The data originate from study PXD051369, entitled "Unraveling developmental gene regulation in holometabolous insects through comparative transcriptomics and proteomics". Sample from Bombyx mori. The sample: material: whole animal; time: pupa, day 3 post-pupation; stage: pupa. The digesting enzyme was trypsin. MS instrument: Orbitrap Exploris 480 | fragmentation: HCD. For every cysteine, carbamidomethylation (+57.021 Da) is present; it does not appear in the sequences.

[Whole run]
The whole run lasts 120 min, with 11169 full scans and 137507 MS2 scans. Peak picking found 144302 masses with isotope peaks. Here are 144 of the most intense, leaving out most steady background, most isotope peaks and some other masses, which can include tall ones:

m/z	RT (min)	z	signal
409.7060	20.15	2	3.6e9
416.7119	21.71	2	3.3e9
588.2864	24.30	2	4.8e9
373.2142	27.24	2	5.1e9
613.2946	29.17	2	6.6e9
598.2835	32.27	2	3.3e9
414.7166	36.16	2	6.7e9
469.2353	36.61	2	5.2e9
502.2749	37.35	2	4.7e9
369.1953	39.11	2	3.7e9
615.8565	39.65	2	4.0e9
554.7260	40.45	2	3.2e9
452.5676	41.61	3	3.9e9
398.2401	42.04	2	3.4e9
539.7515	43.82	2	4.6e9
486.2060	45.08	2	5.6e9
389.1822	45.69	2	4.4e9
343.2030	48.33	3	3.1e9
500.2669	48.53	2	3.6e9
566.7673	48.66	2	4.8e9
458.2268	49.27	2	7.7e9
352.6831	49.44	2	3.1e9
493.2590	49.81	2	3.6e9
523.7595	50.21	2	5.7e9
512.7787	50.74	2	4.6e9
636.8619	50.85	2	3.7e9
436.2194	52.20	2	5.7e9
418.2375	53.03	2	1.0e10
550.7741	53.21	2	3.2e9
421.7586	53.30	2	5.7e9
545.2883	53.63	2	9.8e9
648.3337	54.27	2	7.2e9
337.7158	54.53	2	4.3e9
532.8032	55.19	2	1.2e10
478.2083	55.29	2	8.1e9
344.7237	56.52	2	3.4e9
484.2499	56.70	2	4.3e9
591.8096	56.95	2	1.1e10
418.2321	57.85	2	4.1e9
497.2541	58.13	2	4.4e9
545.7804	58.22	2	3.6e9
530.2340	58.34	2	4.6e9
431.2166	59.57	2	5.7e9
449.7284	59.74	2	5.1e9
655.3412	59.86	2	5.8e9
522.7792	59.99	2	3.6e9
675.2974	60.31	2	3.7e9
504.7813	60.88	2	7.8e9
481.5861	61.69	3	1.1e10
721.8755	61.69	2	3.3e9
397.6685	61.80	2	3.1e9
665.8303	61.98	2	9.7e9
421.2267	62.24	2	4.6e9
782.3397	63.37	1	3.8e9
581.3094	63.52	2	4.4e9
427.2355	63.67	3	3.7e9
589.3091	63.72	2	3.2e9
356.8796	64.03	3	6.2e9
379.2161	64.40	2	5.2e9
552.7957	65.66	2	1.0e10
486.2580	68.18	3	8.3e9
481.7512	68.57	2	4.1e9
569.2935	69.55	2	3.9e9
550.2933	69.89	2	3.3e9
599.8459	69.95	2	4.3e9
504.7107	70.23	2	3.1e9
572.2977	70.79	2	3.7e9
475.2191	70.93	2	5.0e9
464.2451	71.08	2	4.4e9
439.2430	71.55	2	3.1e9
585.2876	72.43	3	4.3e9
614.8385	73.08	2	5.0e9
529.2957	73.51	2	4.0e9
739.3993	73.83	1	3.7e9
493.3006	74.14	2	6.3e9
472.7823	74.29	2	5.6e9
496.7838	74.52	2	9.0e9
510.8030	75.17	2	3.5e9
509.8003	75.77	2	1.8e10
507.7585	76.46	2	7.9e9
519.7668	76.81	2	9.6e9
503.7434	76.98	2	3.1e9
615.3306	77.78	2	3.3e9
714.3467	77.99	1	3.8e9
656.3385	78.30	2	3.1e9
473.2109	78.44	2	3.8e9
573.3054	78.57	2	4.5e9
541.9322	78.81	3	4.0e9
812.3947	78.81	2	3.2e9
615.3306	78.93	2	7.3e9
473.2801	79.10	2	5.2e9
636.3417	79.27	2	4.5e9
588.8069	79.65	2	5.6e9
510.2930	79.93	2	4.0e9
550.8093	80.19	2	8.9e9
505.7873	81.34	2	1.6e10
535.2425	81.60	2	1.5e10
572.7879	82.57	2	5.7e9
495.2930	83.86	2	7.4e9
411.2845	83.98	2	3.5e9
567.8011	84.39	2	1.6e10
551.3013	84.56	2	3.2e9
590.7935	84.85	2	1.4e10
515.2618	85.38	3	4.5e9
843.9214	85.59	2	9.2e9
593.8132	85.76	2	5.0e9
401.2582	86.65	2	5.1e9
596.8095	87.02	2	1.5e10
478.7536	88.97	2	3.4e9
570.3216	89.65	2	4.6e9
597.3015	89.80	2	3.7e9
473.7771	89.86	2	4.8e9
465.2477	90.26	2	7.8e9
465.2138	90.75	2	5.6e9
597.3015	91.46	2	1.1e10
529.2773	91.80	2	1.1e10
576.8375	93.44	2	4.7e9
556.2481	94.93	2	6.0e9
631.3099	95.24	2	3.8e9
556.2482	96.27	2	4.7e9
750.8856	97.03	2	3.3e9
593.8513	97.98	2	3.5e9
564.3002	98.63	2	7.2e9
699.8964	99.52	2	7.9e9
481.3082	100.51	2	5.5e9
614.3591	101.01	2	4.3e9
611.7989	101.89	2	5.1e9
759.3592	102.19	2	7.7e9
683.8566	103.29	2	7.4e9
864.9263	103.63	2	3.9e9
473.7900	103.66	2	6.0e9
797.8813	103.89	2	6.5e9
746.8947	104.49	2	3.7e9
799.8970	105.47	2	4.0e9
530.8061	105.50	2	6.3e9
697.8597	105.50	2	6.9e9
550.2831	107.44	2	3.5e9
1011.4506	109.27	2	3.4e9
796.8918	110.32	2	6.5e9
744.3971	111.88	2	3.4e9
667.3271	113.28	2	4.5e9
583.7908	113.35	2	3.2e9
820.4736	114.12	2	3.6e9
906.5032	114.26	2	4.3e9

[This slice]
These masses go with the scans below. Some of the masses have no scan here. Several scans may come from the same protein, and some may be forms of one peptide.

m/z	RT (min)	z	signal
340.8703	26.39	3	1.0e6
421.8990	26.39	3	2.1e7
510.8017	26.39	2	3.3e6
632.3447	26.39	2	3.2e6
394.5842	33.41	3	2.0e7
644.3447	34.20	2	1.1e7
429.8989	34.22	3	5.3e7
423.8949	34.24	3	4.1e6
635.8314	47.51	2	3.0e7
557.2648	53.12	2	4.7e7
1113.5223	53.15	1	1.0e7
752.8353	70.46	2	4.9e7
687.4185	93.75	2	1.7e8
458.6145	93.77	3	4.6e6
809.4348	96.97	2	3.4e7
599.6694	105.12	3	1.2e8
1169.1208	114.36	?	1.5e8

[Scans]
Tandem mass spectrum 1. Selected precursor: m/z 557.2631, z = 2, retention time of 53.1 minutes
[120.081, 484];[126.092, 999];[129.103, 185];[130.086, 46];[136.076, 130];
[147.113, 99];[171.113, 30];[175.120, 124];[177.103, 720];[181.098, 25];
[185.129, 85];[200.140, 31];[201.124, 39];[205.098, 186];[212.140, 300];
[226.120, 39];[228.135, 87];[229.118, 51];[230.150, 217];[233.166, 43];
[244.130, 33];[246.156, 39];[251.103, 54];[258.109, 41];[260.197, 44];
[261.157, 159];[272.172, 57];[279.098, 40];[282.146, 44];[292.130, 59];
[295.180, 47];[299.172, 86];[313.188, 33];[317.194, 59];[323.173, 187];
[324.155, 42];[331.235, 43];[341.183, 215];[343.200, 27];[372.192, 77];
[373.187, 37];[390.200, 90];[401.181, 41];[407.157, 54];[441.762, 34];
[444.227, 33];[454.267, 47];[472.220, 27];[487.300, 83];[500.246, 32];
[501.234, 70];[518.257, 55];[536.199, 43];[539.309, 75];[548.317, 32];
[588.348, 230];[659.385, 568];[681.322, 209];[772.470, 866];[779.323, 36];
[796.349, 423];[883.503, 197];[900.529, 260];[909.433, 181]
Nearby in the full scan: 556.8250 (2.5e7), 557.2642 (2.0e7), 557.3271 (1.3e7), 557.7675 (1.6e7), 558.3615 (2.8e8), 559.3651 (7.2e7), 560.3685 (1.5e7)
Sequence: GFIDYQENK (high, 99%)
Labelled peaks: 147.113 is y1 +K; 261.157 is y2 +N; 390.200 is y3 +E; 518.257 is y4 +Q; 681.322 is y5 +Y; 796.349 is y6 +D; 909.433 is y7 +I; 205.098 is b2 +GF; 129.103 is y1-H2O; 130.086 is y1-NH3; 244.130 is y2-NH3; 372.192 is y3-H2O; 500.246 is y4-H2O; 501.234 is y4-NH3; 779.323 is y6-NH3; 177.103 is a2; 407.157 is int. DYQ; 536.199 is int. DYQE; 120.081 is imm F; 136.076 is imm Y

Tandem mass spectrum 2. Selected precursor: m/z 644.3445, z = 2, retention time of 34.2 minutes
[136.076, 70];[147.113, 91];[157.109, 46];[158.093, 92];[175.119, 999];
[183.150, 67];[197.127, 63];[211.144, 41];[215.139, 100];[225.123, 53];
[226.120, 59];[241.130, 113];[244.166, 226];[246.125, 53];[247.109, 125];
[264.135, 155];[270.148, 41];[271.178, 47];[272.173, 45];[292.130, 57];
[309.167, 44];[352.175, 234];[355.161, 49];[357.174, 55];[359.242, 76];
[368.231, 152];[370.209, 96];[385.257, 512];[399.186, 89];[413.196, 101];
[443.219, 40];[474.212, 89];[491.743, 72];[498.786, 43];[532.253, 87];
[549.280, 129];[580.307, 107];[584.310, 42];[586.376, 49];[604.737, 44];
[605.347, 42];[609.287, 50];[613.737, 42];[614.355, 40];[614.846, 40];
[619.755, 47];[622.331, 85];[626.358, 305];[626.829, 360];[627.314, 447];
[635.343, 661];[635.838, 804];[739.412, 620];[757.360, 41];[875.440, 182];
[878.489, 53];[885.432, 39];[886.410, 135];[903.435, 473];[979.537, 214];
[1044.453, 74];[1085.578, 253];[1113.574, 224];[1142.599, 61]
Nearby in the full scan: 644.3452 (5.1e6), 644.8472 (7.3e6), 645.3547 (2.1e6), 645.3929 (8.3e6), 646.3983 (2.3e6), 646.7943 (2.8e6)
Sequence: QYTRPQEPIR (high, 99%)
Labelled peaks: 175.119 is y1 +R; 385.257 is y3 +PI; 739.412 is y6 +PQE; 370.209 is y6²⁺; 498.786 is y8²⁺ +TR; 292.130 is b2 +QY; 549.280 is b4 +TR; 903.435 is b7 +PQE; 1113.574 is b9 +PI; 157.109 is y1-H2O; 158.093 is y1-NH3; 271.178 is y2-NH3; 368.231 is y3-NH3; 878.489 is y7-NH3; 979.537 is y8-NH3; 1142.599 is y9-NH3; 532.253 is b4-NH3; 757.360 is b6-NH3; 885.432 is b7-H2O; 886.410 is b7-NH3; 443.219 is b7-H2O²⁺; 491.743 is b8-H2O²⁺; 264.135 is a2; 875.440 is a7; 1085.578 is a9; 635.343 is precursor-H2O²⁺; 635.838 is precursor-NH3²⁺; 183.150 is int. PI-CO; 211.144 is int. PI; 226.120 is int. PQ; 355.161 is int. PQE; 136.076 is imm Y

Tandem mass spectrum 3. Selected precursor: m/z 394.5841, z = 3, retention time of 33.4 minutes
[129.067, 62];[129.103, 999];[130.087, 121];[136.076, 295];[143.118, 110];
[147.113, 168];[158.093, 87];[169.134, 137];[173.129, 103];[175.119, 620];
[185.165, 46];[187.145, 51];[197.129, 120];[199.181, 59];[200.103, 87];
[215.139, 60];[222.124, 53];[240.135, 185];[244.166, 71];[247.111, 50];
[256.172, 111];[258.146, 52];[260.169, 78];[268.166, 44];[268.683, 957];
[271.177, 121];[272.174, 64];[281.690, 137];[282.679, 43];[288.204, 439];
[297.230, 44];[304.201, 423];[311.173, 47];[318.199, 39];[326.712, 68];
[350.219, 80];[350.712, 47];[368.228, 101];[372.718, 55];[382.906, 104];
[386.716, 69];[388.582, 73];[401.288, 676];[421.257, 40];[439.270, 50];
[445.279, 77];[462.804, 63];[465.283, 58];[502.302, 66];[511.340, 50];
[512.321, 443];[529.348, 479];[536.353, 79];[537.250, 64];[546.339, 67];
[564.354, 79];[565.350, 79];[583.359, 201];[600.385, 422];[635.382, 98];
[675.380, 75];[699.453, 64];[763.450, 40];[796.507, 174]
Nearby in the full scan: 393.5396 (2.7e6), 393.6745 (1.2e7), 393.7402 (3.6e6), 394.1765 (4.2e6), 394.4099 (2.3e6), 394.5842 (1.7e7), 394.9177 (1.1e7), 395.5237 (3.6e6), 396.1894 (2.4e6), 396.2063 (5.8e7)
Sequence: EKKPVAQIIR (high, 99%)
Labelled peaks: 175.119 is y1 +R; 288.204 is y2 +I; 401.288 is y3 +I; 529.348 is y4 +Q; 600.385 is y5 +A; 699.453 is y6 +V; 796.507 is y7 +P; 462.804 is y8²⁺ +K; 258.146 is b2 +EK; 158.093 is y1-NH3; 271.177 is y2-NH3; 511.340 is y4-H2O; 512.321 is y4-NH3; 583.359 is y5-NH3; 240.135 is b2-H2O; 368.228 is b3-H2O; 465.283 is b4-H2O; 564.354 is b5-H2O; 282.679 is b5-H2O²⁺; 318.199 is b6-H2O²⁺; 763.450 is b7-H2O; 388.582 is precursor-H2O³⁺; 169.134 is int. PV-CO; 197.129 is int. PV; 200.103 is int. AQ; 268.166 is int. PVA

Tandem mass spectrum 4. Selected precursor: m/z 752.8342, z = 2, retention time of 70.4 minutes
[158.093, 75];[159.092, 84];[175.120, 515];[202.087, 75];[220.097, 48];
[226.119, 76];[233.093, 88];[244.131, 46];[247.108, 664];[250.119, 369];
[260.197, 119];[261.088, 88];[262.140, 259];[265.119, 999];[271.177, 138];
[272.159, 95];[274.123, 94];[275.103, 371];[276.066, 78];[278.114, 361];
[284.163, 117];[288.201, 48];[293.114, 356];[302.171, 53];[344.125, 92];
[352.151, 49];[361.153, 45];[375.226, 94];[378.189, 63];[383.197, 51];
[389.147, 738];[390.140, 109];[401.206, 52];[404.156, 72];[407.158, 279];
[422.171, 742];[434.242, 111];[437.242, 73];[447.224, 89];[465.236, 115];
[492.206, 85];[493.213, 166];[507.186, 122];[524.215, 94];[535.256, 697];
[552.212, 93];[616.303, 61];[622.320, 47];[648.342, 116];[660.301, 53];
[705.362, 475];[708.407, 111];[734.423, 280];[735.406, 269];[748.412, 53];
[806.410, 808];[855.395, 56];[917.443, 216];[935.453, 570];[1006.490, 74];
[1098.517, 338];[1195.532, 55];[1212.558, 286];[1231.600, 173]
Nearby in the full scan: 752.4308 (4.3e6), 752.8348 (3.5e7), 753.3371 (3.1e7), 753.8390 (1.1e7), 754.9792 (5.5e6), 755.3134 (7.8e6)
Sequence: EYNYETGILCDK (high, 99%)
Labelled peaks: 262.140 is y2 +DK; 422.171 is y3 +C; 535.256 is y4 +L; 648.342 is y5 +I; 705.362 is y6 +G; 806.410 is y7 +T; 935.453 is y8 +E; 1098.517 is y9 +Y; 1212.558 is y10 +N; 293.114 is b2 +EY; 407.158 is b3 +N; 244.131 is y2-H2O; 917.443 is y8-H2O; 1195.532 is y10-NH3; 275.103 is b2-H2O; 389.147 is b3-H2O; 552.212 is b4-H2O; 265.119 is a2; 250.119 is int. YN-CO; 272.159 is int. TGI; 274.123 is int. LC; 276.066 is int. CD; 278.114 is int. YN; 401.206 is int. ETGI

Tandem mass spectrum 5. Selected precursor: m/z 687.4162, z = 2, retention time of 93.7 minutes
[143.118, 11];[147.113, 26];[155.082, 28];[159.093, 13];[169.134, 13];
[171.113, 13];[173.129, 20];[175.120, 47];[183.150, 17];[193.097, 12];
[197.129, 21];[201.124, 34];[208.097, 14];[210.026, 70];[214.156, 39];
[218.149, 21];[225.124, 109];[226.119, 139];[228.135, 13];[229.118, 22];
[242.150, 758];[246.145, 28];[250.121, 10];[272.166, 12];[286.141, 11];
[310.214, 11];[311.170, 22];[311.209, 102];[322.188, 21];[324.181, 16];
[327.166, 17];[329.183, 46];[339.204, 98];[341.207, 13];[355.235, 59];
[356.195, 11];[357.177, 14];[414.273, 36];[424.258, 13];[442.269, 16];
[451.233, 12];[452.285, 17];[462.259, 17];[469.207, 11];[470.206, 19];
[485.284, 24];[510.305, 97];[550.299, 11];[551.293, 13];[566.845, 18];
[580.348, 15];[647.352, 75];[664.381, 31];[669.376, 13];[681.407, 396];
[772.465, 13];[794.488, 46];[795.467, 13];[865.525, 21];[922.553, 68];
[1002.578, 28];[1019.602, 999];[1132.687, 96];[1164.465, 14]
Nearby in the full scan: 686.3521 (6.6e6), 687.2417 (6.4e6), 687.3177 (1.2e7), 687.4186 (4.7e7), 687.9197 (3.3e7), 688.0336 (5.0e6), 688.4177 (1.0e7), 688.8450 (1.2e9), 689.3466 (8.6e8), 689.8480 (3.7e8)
Sequence: LQIPGAIPVGGPVR (high, 99%)
Labelled peaks: 175.120 is y1 +R; 485.284 is y5; 681.407 is y7 +PV; 341.207 is y7²⁺; 794.488 is y8 +I; 865.525 is y9 +A; 922.553 is y10 +G; 1019.602 is y11 +P; 510.305 is y11²⁺; 1132.687 is y12 +I; 566.845 is y12²⁺; 242.150 is b2 +LQ; 355.235 is b3 +I; 452.285 is b4 +P; 580.348 is b6 +GA; 664.381 is y7-NH3; 1002.578 is y11-NH3; 225.124 is b2-NH3; 214.156 is a2; 155.082 is int. PG; 169.134 is int. PV-CO; 197.129 is int. PV; 226.119 is int. PGA; 310.214 is int. IPV; 311.170 is int. PVGG; 339.204 is int. QIP

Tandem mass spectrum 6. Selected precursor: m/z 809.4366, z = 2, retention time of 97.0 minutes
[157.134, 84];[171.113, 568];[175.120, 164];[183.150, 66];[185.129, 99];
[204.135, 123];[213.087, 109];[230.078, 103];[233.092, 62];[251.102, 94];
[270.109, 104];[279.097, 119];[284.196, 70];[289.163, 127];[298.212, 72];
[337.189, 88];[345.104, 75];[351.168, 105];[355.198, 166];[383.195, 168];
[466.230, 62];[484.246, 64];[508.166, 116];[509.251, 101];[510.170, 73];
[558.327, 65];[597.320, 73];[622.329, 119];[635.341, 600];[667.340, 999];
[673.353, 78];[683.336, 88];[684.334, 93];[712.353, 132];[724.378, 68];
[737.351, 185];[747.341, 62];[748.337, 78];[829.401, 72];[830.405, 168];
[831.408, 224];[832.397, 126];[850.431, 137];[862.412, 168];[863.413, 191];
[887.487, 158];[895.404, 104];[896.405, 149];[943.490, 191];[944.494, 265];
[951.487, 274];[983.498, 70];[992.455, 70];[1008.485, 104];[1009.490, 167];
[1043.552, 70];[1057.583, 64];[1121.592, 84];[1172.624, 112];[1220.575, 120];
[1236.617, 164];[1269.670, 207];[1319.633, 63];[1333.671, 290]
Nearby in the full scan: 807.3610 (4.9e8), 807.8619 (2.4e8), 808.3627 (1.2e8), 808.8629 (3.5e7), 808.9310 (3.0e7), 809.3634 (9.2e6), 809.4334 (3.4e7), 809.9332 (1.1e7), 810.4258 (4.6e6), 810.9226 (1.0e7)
Sequence: AVLPN[Deamidated]GITIDLSAM[Oxidation]GK with an M+1 precursor (fairly high, 90%)
Labelled peaks: 204.135 is y2 +GK; 351.168 is y3 +M[Oxidation]; 622.329 is y6 +LSA; 737.351 is y7 +D; 850.431 is y8 +I; 951.487 is y9 +T; 1121.592 is y11 +GI; 1236.617 is y12 +N[Deamidated]; 1333.671 is y13 +P; 667.340 is y13²⁺; 171.113 is b2 +AV; 284.196 is b3 +L; 558.327 is y6-CH4SO; 673.353 is y7-CH4SO; 887.487 is y9-CH4SO; 1172.624 is y12-CH4SO; 1269.670 is y13-CH4SO; 635.341 is y13-CH4SO²⁺; 270.109 is int. PN[Deamidated]G; 383.195 is int. LPN[Deamidated]G

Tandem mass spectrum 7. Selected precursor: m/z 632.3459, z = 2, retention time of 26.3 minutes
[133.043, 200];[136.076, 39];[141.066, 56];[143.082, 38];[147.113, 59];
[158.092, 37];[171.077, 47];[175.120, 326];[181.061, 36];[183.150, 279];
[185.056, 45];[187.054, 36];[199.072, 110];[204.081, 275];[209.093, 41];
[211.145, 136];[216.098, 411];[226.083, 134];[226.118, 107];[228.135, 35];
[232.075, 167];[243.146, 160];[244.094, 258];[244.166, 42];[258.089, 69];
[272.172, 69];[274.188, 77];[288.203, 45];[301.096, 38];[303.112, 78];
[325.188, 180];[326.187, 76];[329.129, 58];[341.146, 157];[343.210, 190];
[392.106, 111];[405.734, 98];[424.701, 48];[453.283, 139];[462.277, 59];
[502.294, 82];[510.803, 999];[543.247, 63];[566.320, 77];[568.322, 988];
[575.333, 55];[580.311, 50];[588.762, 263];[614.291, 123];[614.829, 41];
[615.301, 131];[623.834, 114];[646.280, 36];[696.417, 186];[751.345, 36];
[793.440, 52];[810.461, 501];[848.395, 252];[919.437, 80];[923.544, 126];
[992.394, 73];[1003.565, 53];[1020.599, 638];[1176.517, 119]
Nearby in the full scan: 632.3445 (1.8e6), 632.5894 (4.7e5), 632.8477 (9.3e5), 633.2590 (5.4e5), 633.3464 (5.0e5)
Sequence: NEPINKPQPAR (high, 99%)
Labelled peaks: 175.120 is y1 +R; 343.210 is y3 +PA; 568.322 is y5 +PQ; 696.417 is y6 +K; 810.461 is y7 +N; 405.734 is y7²⁺; 923.544 is y8 +I; 462.277 is y8²⁺; 1020.599 is y9 +P; 510.803 is y9²⁺; 244.094 is b2 +NE; 341.146 is b3 +P; 158.092 is y1-NH3; 326.187 is y3-NH3; 793.440 is y7-NH3; 1003.565 is y9-NH3; 502.294 is y9-NH3²⁺; 566.320 is y10-H2O²⁺; 226.083 is b2-H2O; 216.098 is a2; 623.834 is precursor-NH3²⁺; 183.150 is int. PI-CO; 211.145 is int. PI; 226.118 is int. PQ; 228.135 is int. IN; 243.146 is int. NK; 325.188 is int. PIN; 453.283 is int. PINK
Looks chimeric with: CACAAADPCAPHAAHCR/3 at m/z 632.59, with 232.075 is b2; 392.106 is b3; 543.247 is y4; 751.345 is y6; 848.395 is y7; 919.437 is y8; 1176.517 is y10

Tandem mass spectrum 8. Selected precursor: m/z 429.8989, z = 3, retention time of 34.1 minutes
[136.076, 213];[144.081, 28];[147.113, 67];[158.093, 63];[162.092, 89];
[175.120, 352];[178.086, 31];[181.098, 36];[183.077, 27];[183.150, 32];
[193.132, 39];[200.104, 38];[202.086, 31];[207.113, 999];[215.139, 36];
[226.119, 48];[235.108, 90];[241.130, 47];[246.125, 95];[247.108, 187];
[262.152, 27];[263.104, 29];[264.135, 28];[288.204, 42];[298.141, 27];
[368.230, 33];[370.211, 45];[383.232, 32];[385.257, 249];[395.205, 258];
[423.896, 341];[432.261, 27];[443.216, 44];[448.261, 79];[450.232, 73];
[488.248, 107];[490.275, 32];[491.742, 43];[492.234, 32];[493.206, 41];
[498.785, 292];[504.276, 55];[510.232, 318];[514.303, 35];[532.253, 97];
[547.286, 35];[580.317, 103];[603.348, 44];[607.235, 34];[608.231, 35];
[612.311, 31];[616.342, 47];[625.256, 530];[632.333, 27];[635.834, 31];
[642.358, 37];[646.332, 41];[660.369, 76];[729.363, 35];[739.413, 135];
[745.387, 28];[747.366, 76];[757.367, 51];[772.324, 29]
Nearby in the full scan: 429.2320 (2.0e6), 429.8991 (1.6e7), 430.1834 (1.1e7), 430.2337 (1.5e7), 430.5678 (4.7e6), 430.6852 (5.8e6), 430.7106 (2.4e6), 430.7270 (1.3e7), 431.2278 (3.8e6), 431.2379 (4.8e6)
Same neutral mass as scan 2, in a different charge state and at about the same time. The peaks in common include scan 2's y1, y3, y6, y6²⁺ and y8²⁺.
Sequence: QYTRPQEPIR (high, 99%)
Labelled peaks: 175.120 is y1 +R; 288.204 is y2 +I; 385.257 is y3 +P; 193.132 is y3²⁺; 514.303 is y4 +E; 642.358 is y5 +Q; 739.413 is y6 +P; 370.211 is y6²⁺; 448.261 is y7²⁺ +R; 498.785 is y8²⁺ +T; 580.317 is y9²⁺ +Y; 646.332 is b5; 158.093 is y1-NH3; 368.230 is y3-NH3; 490.275 is y8-NH3²⁺; 532.253 is b4-NH3; 757.367 is b6-NH3; 443.216 is b7-H2O²⁺; 491.742 is b8-H2O²⁺; 492.234 is b8-NH3²⁺; 264.135 is a2; 423.896 is precursor-H2O³⁺; 136.076 is imm Y

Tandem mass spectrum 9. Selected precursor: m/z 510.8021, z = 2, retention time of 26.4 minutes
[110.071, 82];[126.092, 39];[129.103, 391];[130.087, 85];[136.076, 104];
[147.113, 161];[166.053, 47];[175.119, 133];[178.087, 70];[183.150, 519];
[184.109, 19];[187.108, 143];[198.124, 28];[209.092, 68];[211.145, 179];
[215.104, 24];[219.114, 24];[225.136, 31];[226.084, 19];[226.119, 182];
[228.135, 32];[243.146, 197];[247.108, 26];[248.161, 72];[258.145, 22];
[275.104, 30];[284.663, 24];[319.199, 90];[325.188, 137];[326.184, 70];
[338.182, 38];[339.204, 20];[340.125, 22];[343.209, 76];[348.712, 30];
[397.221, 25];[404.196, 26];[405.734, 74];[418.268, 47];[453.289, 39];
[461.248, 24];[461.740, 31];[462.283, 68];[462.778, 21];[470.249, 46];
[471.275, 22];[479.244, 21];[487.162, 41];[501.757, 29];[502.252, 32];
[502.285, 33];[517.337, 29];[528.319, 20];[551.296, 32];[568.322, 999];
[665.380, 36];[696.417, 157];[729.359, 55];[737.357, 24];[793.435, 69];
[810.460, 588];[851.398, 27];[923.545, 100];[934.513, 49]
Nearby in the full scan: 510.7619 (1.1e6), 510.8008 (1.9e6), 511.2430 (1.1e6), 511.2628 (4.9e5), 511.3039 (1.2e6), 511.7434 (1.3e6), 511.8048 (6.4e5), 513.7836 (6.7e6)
Relative to scan 7, the neutral mass is about 243.09 Da lighter. The two peak together, so the shorter may have broken off the longer in the ion source. Shared peaks include scan 7's y1, y3, y5, y6, y7, y7²⁺ and y8.
Sequence: PINKPQPAR (high, 99%)
Labelled peaks: 175.119 is y1 +R; 343.209 is y3 +PA; 568.322 is y5 +PQ; 284.663 is y5²⁺; 696.417 is y6 +K; 348.712 is y6²⁺; 810.460 is y7 +N; 405.734 is y7²⁺; 923.545 is y8 +I; 211.145 is b2 +PI; 325.188 is b3 +N; 326.184 is y3-NH3; 551.296 is y5-NH3; 793.435 is y7-NH3; 397.221 is y7-NH3²⁺; 183.150 is a2; 502.285 is precursor-NH3²⁺; 198.124 is int. PQ-CO; 226.119 is int. PQ; 228.135 is int. IN; 243.146 is int. NK

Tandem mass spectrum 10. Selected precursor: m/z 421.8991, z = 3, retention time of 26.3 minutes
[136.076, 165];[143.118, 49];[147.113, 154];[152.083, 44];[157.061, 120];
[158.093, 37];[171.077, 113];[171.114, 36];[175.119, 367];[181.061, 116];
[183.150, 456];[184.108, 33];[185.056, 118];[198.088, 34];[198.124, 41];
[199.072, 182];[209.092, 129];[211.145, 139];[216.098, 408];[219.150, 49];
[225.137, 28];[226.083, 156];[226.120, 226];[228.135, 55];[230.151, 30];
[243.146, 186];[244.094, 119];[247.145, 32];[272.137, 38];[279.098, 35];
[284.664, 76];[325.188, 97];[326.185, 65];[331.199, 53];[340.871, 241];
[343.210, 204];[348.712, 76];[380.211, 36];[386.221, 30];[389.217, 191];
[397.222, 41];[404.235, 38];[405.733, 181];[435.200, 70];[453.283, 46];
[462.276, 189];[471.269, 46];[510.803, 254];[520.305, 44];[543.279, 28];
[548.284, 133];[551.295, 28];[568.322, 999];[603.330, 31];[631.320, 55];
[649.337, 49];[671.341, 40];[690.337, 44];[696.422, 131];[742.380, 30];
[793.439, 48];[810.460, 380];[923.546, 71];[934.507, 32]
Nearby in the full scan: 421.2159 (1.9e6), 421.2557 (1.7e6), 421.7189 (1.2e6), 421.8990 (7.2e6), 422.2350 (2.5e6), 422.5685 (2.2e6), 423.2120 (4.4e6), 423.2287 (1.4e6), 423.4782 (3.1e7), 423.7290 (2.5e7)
Same neutral mass as scan 7, in a different charge state and at about the same time. Recurring here: scan 7's y3, y5, y6, y7, y7²⁺, y8, y8²⁺ and y9²⁺.
Sequence: NEPINKPQPAR (high, 99%)
Labelled peaks: 175.119 is y1 +R; 343.210 is y3 +PA; 471.269 is y4 +Q; 568.322 is y5 +P; 284.664 is y5²⁺; 696.422 is y6 +K; 348.712 is y6²⁺; 810.460 is y7 +N; 405.733 is y7²⁺; 923.546 is y8 +I; 462.276 is y8²⁺; 510.803 is y9²⁺ +P; 340.871 is y9³⁺; 244.094 is b2 +NE; 158.093 is y1-NH3; 326.185 is y3-NH3; 551.295 is y5-NH3; 793.439 is y7-NH3; 397.222 is y7-NH3²⁺; 226.083 is b2-H2O; 216.098 is a2; 183.150 is int. PI-CO; 198.124 is int. PQ-CO; 211.145 is int. PI; 226.120 is int. PQ; 228.135 is int. IN; 243.146 is int. NK; 325.188 is int. PIN; 453.283 is int. PINK

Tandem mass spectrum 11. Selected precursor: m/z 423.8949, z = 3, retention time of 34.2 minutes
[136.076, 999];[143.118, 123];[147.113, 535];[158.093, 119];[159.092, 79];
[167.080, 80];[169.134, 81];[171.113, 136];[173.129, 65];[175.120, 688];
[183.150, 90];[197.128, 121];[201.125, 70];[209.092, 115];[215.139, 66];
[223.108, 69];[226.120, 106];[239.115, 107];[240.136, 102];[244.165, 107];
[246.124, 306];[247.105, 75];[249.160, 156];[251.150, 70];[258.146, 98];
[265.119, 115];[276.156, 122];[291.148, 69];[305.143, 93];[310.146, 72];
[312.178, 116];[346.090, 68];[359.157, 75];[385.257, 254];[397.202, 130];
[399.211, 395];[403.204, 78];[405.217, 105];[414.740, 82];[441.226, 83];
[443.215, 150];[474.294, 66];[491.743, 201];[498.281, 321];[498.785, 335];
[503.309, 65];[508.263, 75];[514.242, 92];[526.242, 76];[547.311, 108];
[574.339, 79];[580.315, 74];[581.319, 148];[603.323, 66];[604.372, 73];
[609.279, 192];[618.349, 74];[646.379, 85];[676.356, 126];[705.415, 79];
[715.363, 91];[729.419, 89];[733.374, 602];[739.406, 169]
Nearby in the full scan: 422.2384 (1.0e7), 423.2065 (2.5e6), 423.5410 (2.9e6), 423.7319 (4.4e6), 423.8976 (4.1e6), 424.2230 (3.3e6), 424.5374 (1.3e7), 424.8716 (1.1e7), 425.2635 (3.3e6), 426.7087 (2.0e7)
Sequence: no peptide assigned

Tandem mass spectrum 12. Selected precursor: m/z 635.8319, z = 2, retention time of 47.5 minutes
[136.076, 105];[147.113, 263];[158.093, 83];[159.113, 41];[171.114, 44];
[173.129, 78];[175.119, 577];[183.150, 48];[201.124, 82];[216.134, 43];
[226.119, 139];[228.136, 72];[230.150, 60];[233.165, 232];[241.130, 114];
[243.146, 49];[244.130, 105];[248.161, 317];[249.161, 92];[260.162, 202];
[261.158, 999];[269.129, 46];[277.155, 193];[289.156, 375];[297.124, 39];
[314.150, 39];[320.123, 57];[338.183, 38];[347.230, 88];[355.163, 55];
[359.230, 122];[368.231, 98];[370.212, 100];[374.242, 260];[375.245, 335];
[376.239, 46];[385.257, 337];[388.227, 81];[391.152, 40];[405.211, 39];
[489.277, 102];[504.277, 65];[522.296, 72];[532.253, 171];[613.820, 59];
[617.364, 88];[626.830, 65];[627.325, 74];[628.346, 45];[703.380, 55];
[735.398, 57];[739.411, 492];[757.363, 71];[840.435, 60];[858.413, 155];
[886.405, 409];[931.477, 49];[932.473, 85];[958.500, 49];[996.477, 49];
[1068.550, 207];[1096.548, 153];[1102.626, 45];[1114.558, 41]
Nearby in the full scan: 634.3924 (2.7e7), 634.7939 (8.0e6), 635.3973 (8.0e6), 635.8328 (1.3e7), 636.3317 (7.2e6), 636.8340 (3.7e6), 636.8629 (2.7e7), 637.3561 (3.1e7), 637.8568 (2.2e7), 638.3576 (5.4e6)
Against scan 2, this peptide measures about 17.03 Da lighter. The peaks in common include scan 2's y1, y3, y6 and y6²⁺. Moved by the same mass: that scan's b4 to 532.253, b7 to 886.405, b9 to 1096.548.
Sequence: [Gln->pyro-Glu]-QYTRPQEPIR (fairly high, 90%)
Labelled peaks: 175.119 is y1 +R; 385.257 is y3 +PI; 739.411 is y6 +PQE; 370.212 is y6²⁺; 532.253 is b4; 757.363 is b6 +PQ; 886.405 is b7 +E; 1096.548 is b9 +PI; 158.093 is y1-NH3; 368.231 is y3-NH3; 858.413 is a7; 1068.550 is a9; 626.830 is precursor-H2O²⁺; 627.325 is precursor-NH3²⁺; 355.163 is int. PQE; 136.076 is imm Y

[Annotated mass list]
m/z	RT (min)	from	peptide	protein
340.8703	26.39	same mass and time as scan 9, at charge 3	PINKPQPAR	Cuticle protein (A0A8R1WGE1)
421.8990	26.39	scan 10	NEPINKPQPAR	Cuticle protein (A0A8R1WGE1)
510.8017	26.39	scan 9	PINKPQPAR	Cuticle protein (A0A8R1WGE1)
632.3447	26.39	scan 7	NEPINKPQPAR	Cuticle protein (A0A8R1WGE1)
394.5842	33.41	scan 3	EKKPVAQIIR	Cuticle protein (A0A8R1WGE1)
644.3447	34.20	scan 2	QYTRPQEPIR	Cuticle protein (A0A8R1WGE1)
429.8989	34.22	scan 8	QYTRPQEPIR	Cuticle protein (A0A8R1WGE1)
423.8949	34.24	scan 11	unknown	-
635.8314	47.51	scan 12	[Gln->pyro-Glu]-QYTRPQEPIR	Cuticle protein (A0A8R1WGE1)
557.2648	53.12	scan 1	GFIDYQENK	Cuticle protein (A0A8R1WGE1)
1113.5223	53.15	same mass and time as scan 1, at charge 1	GFIDYQENK	Cuticle protein (A0A8R1WGE1)
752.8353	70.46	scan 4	EYNYETGILCDK	Cuticle protein (A0A8R1WGE1)
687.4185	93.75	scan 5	LQIPGAIPVGGPVR	Cuticle protein (A0A8R1WGE1)
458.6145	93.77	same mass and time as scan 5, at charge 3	LQIPGAIPVGGPVR	Cuticle protein (A0A8R1WGE1)
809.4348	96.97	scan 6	AVLPN[Deamidated]GITIDLSAM[Oxidation]GK with an M+1 precursor	Cuticle protein (A0A8R1WGE1)
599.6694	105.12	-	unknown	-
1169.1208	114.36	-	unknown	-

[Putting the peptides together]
- Scans 1, 2, 3, 4, 5, 6, 7, 8, 9, 10 and 12: 8 peptides of Cuticle protein (A0A8R1WGE1). These scans cover residues 26-39, 168-178, 210-219, 236-245, 293-304 and 313-337 of its 349 residues.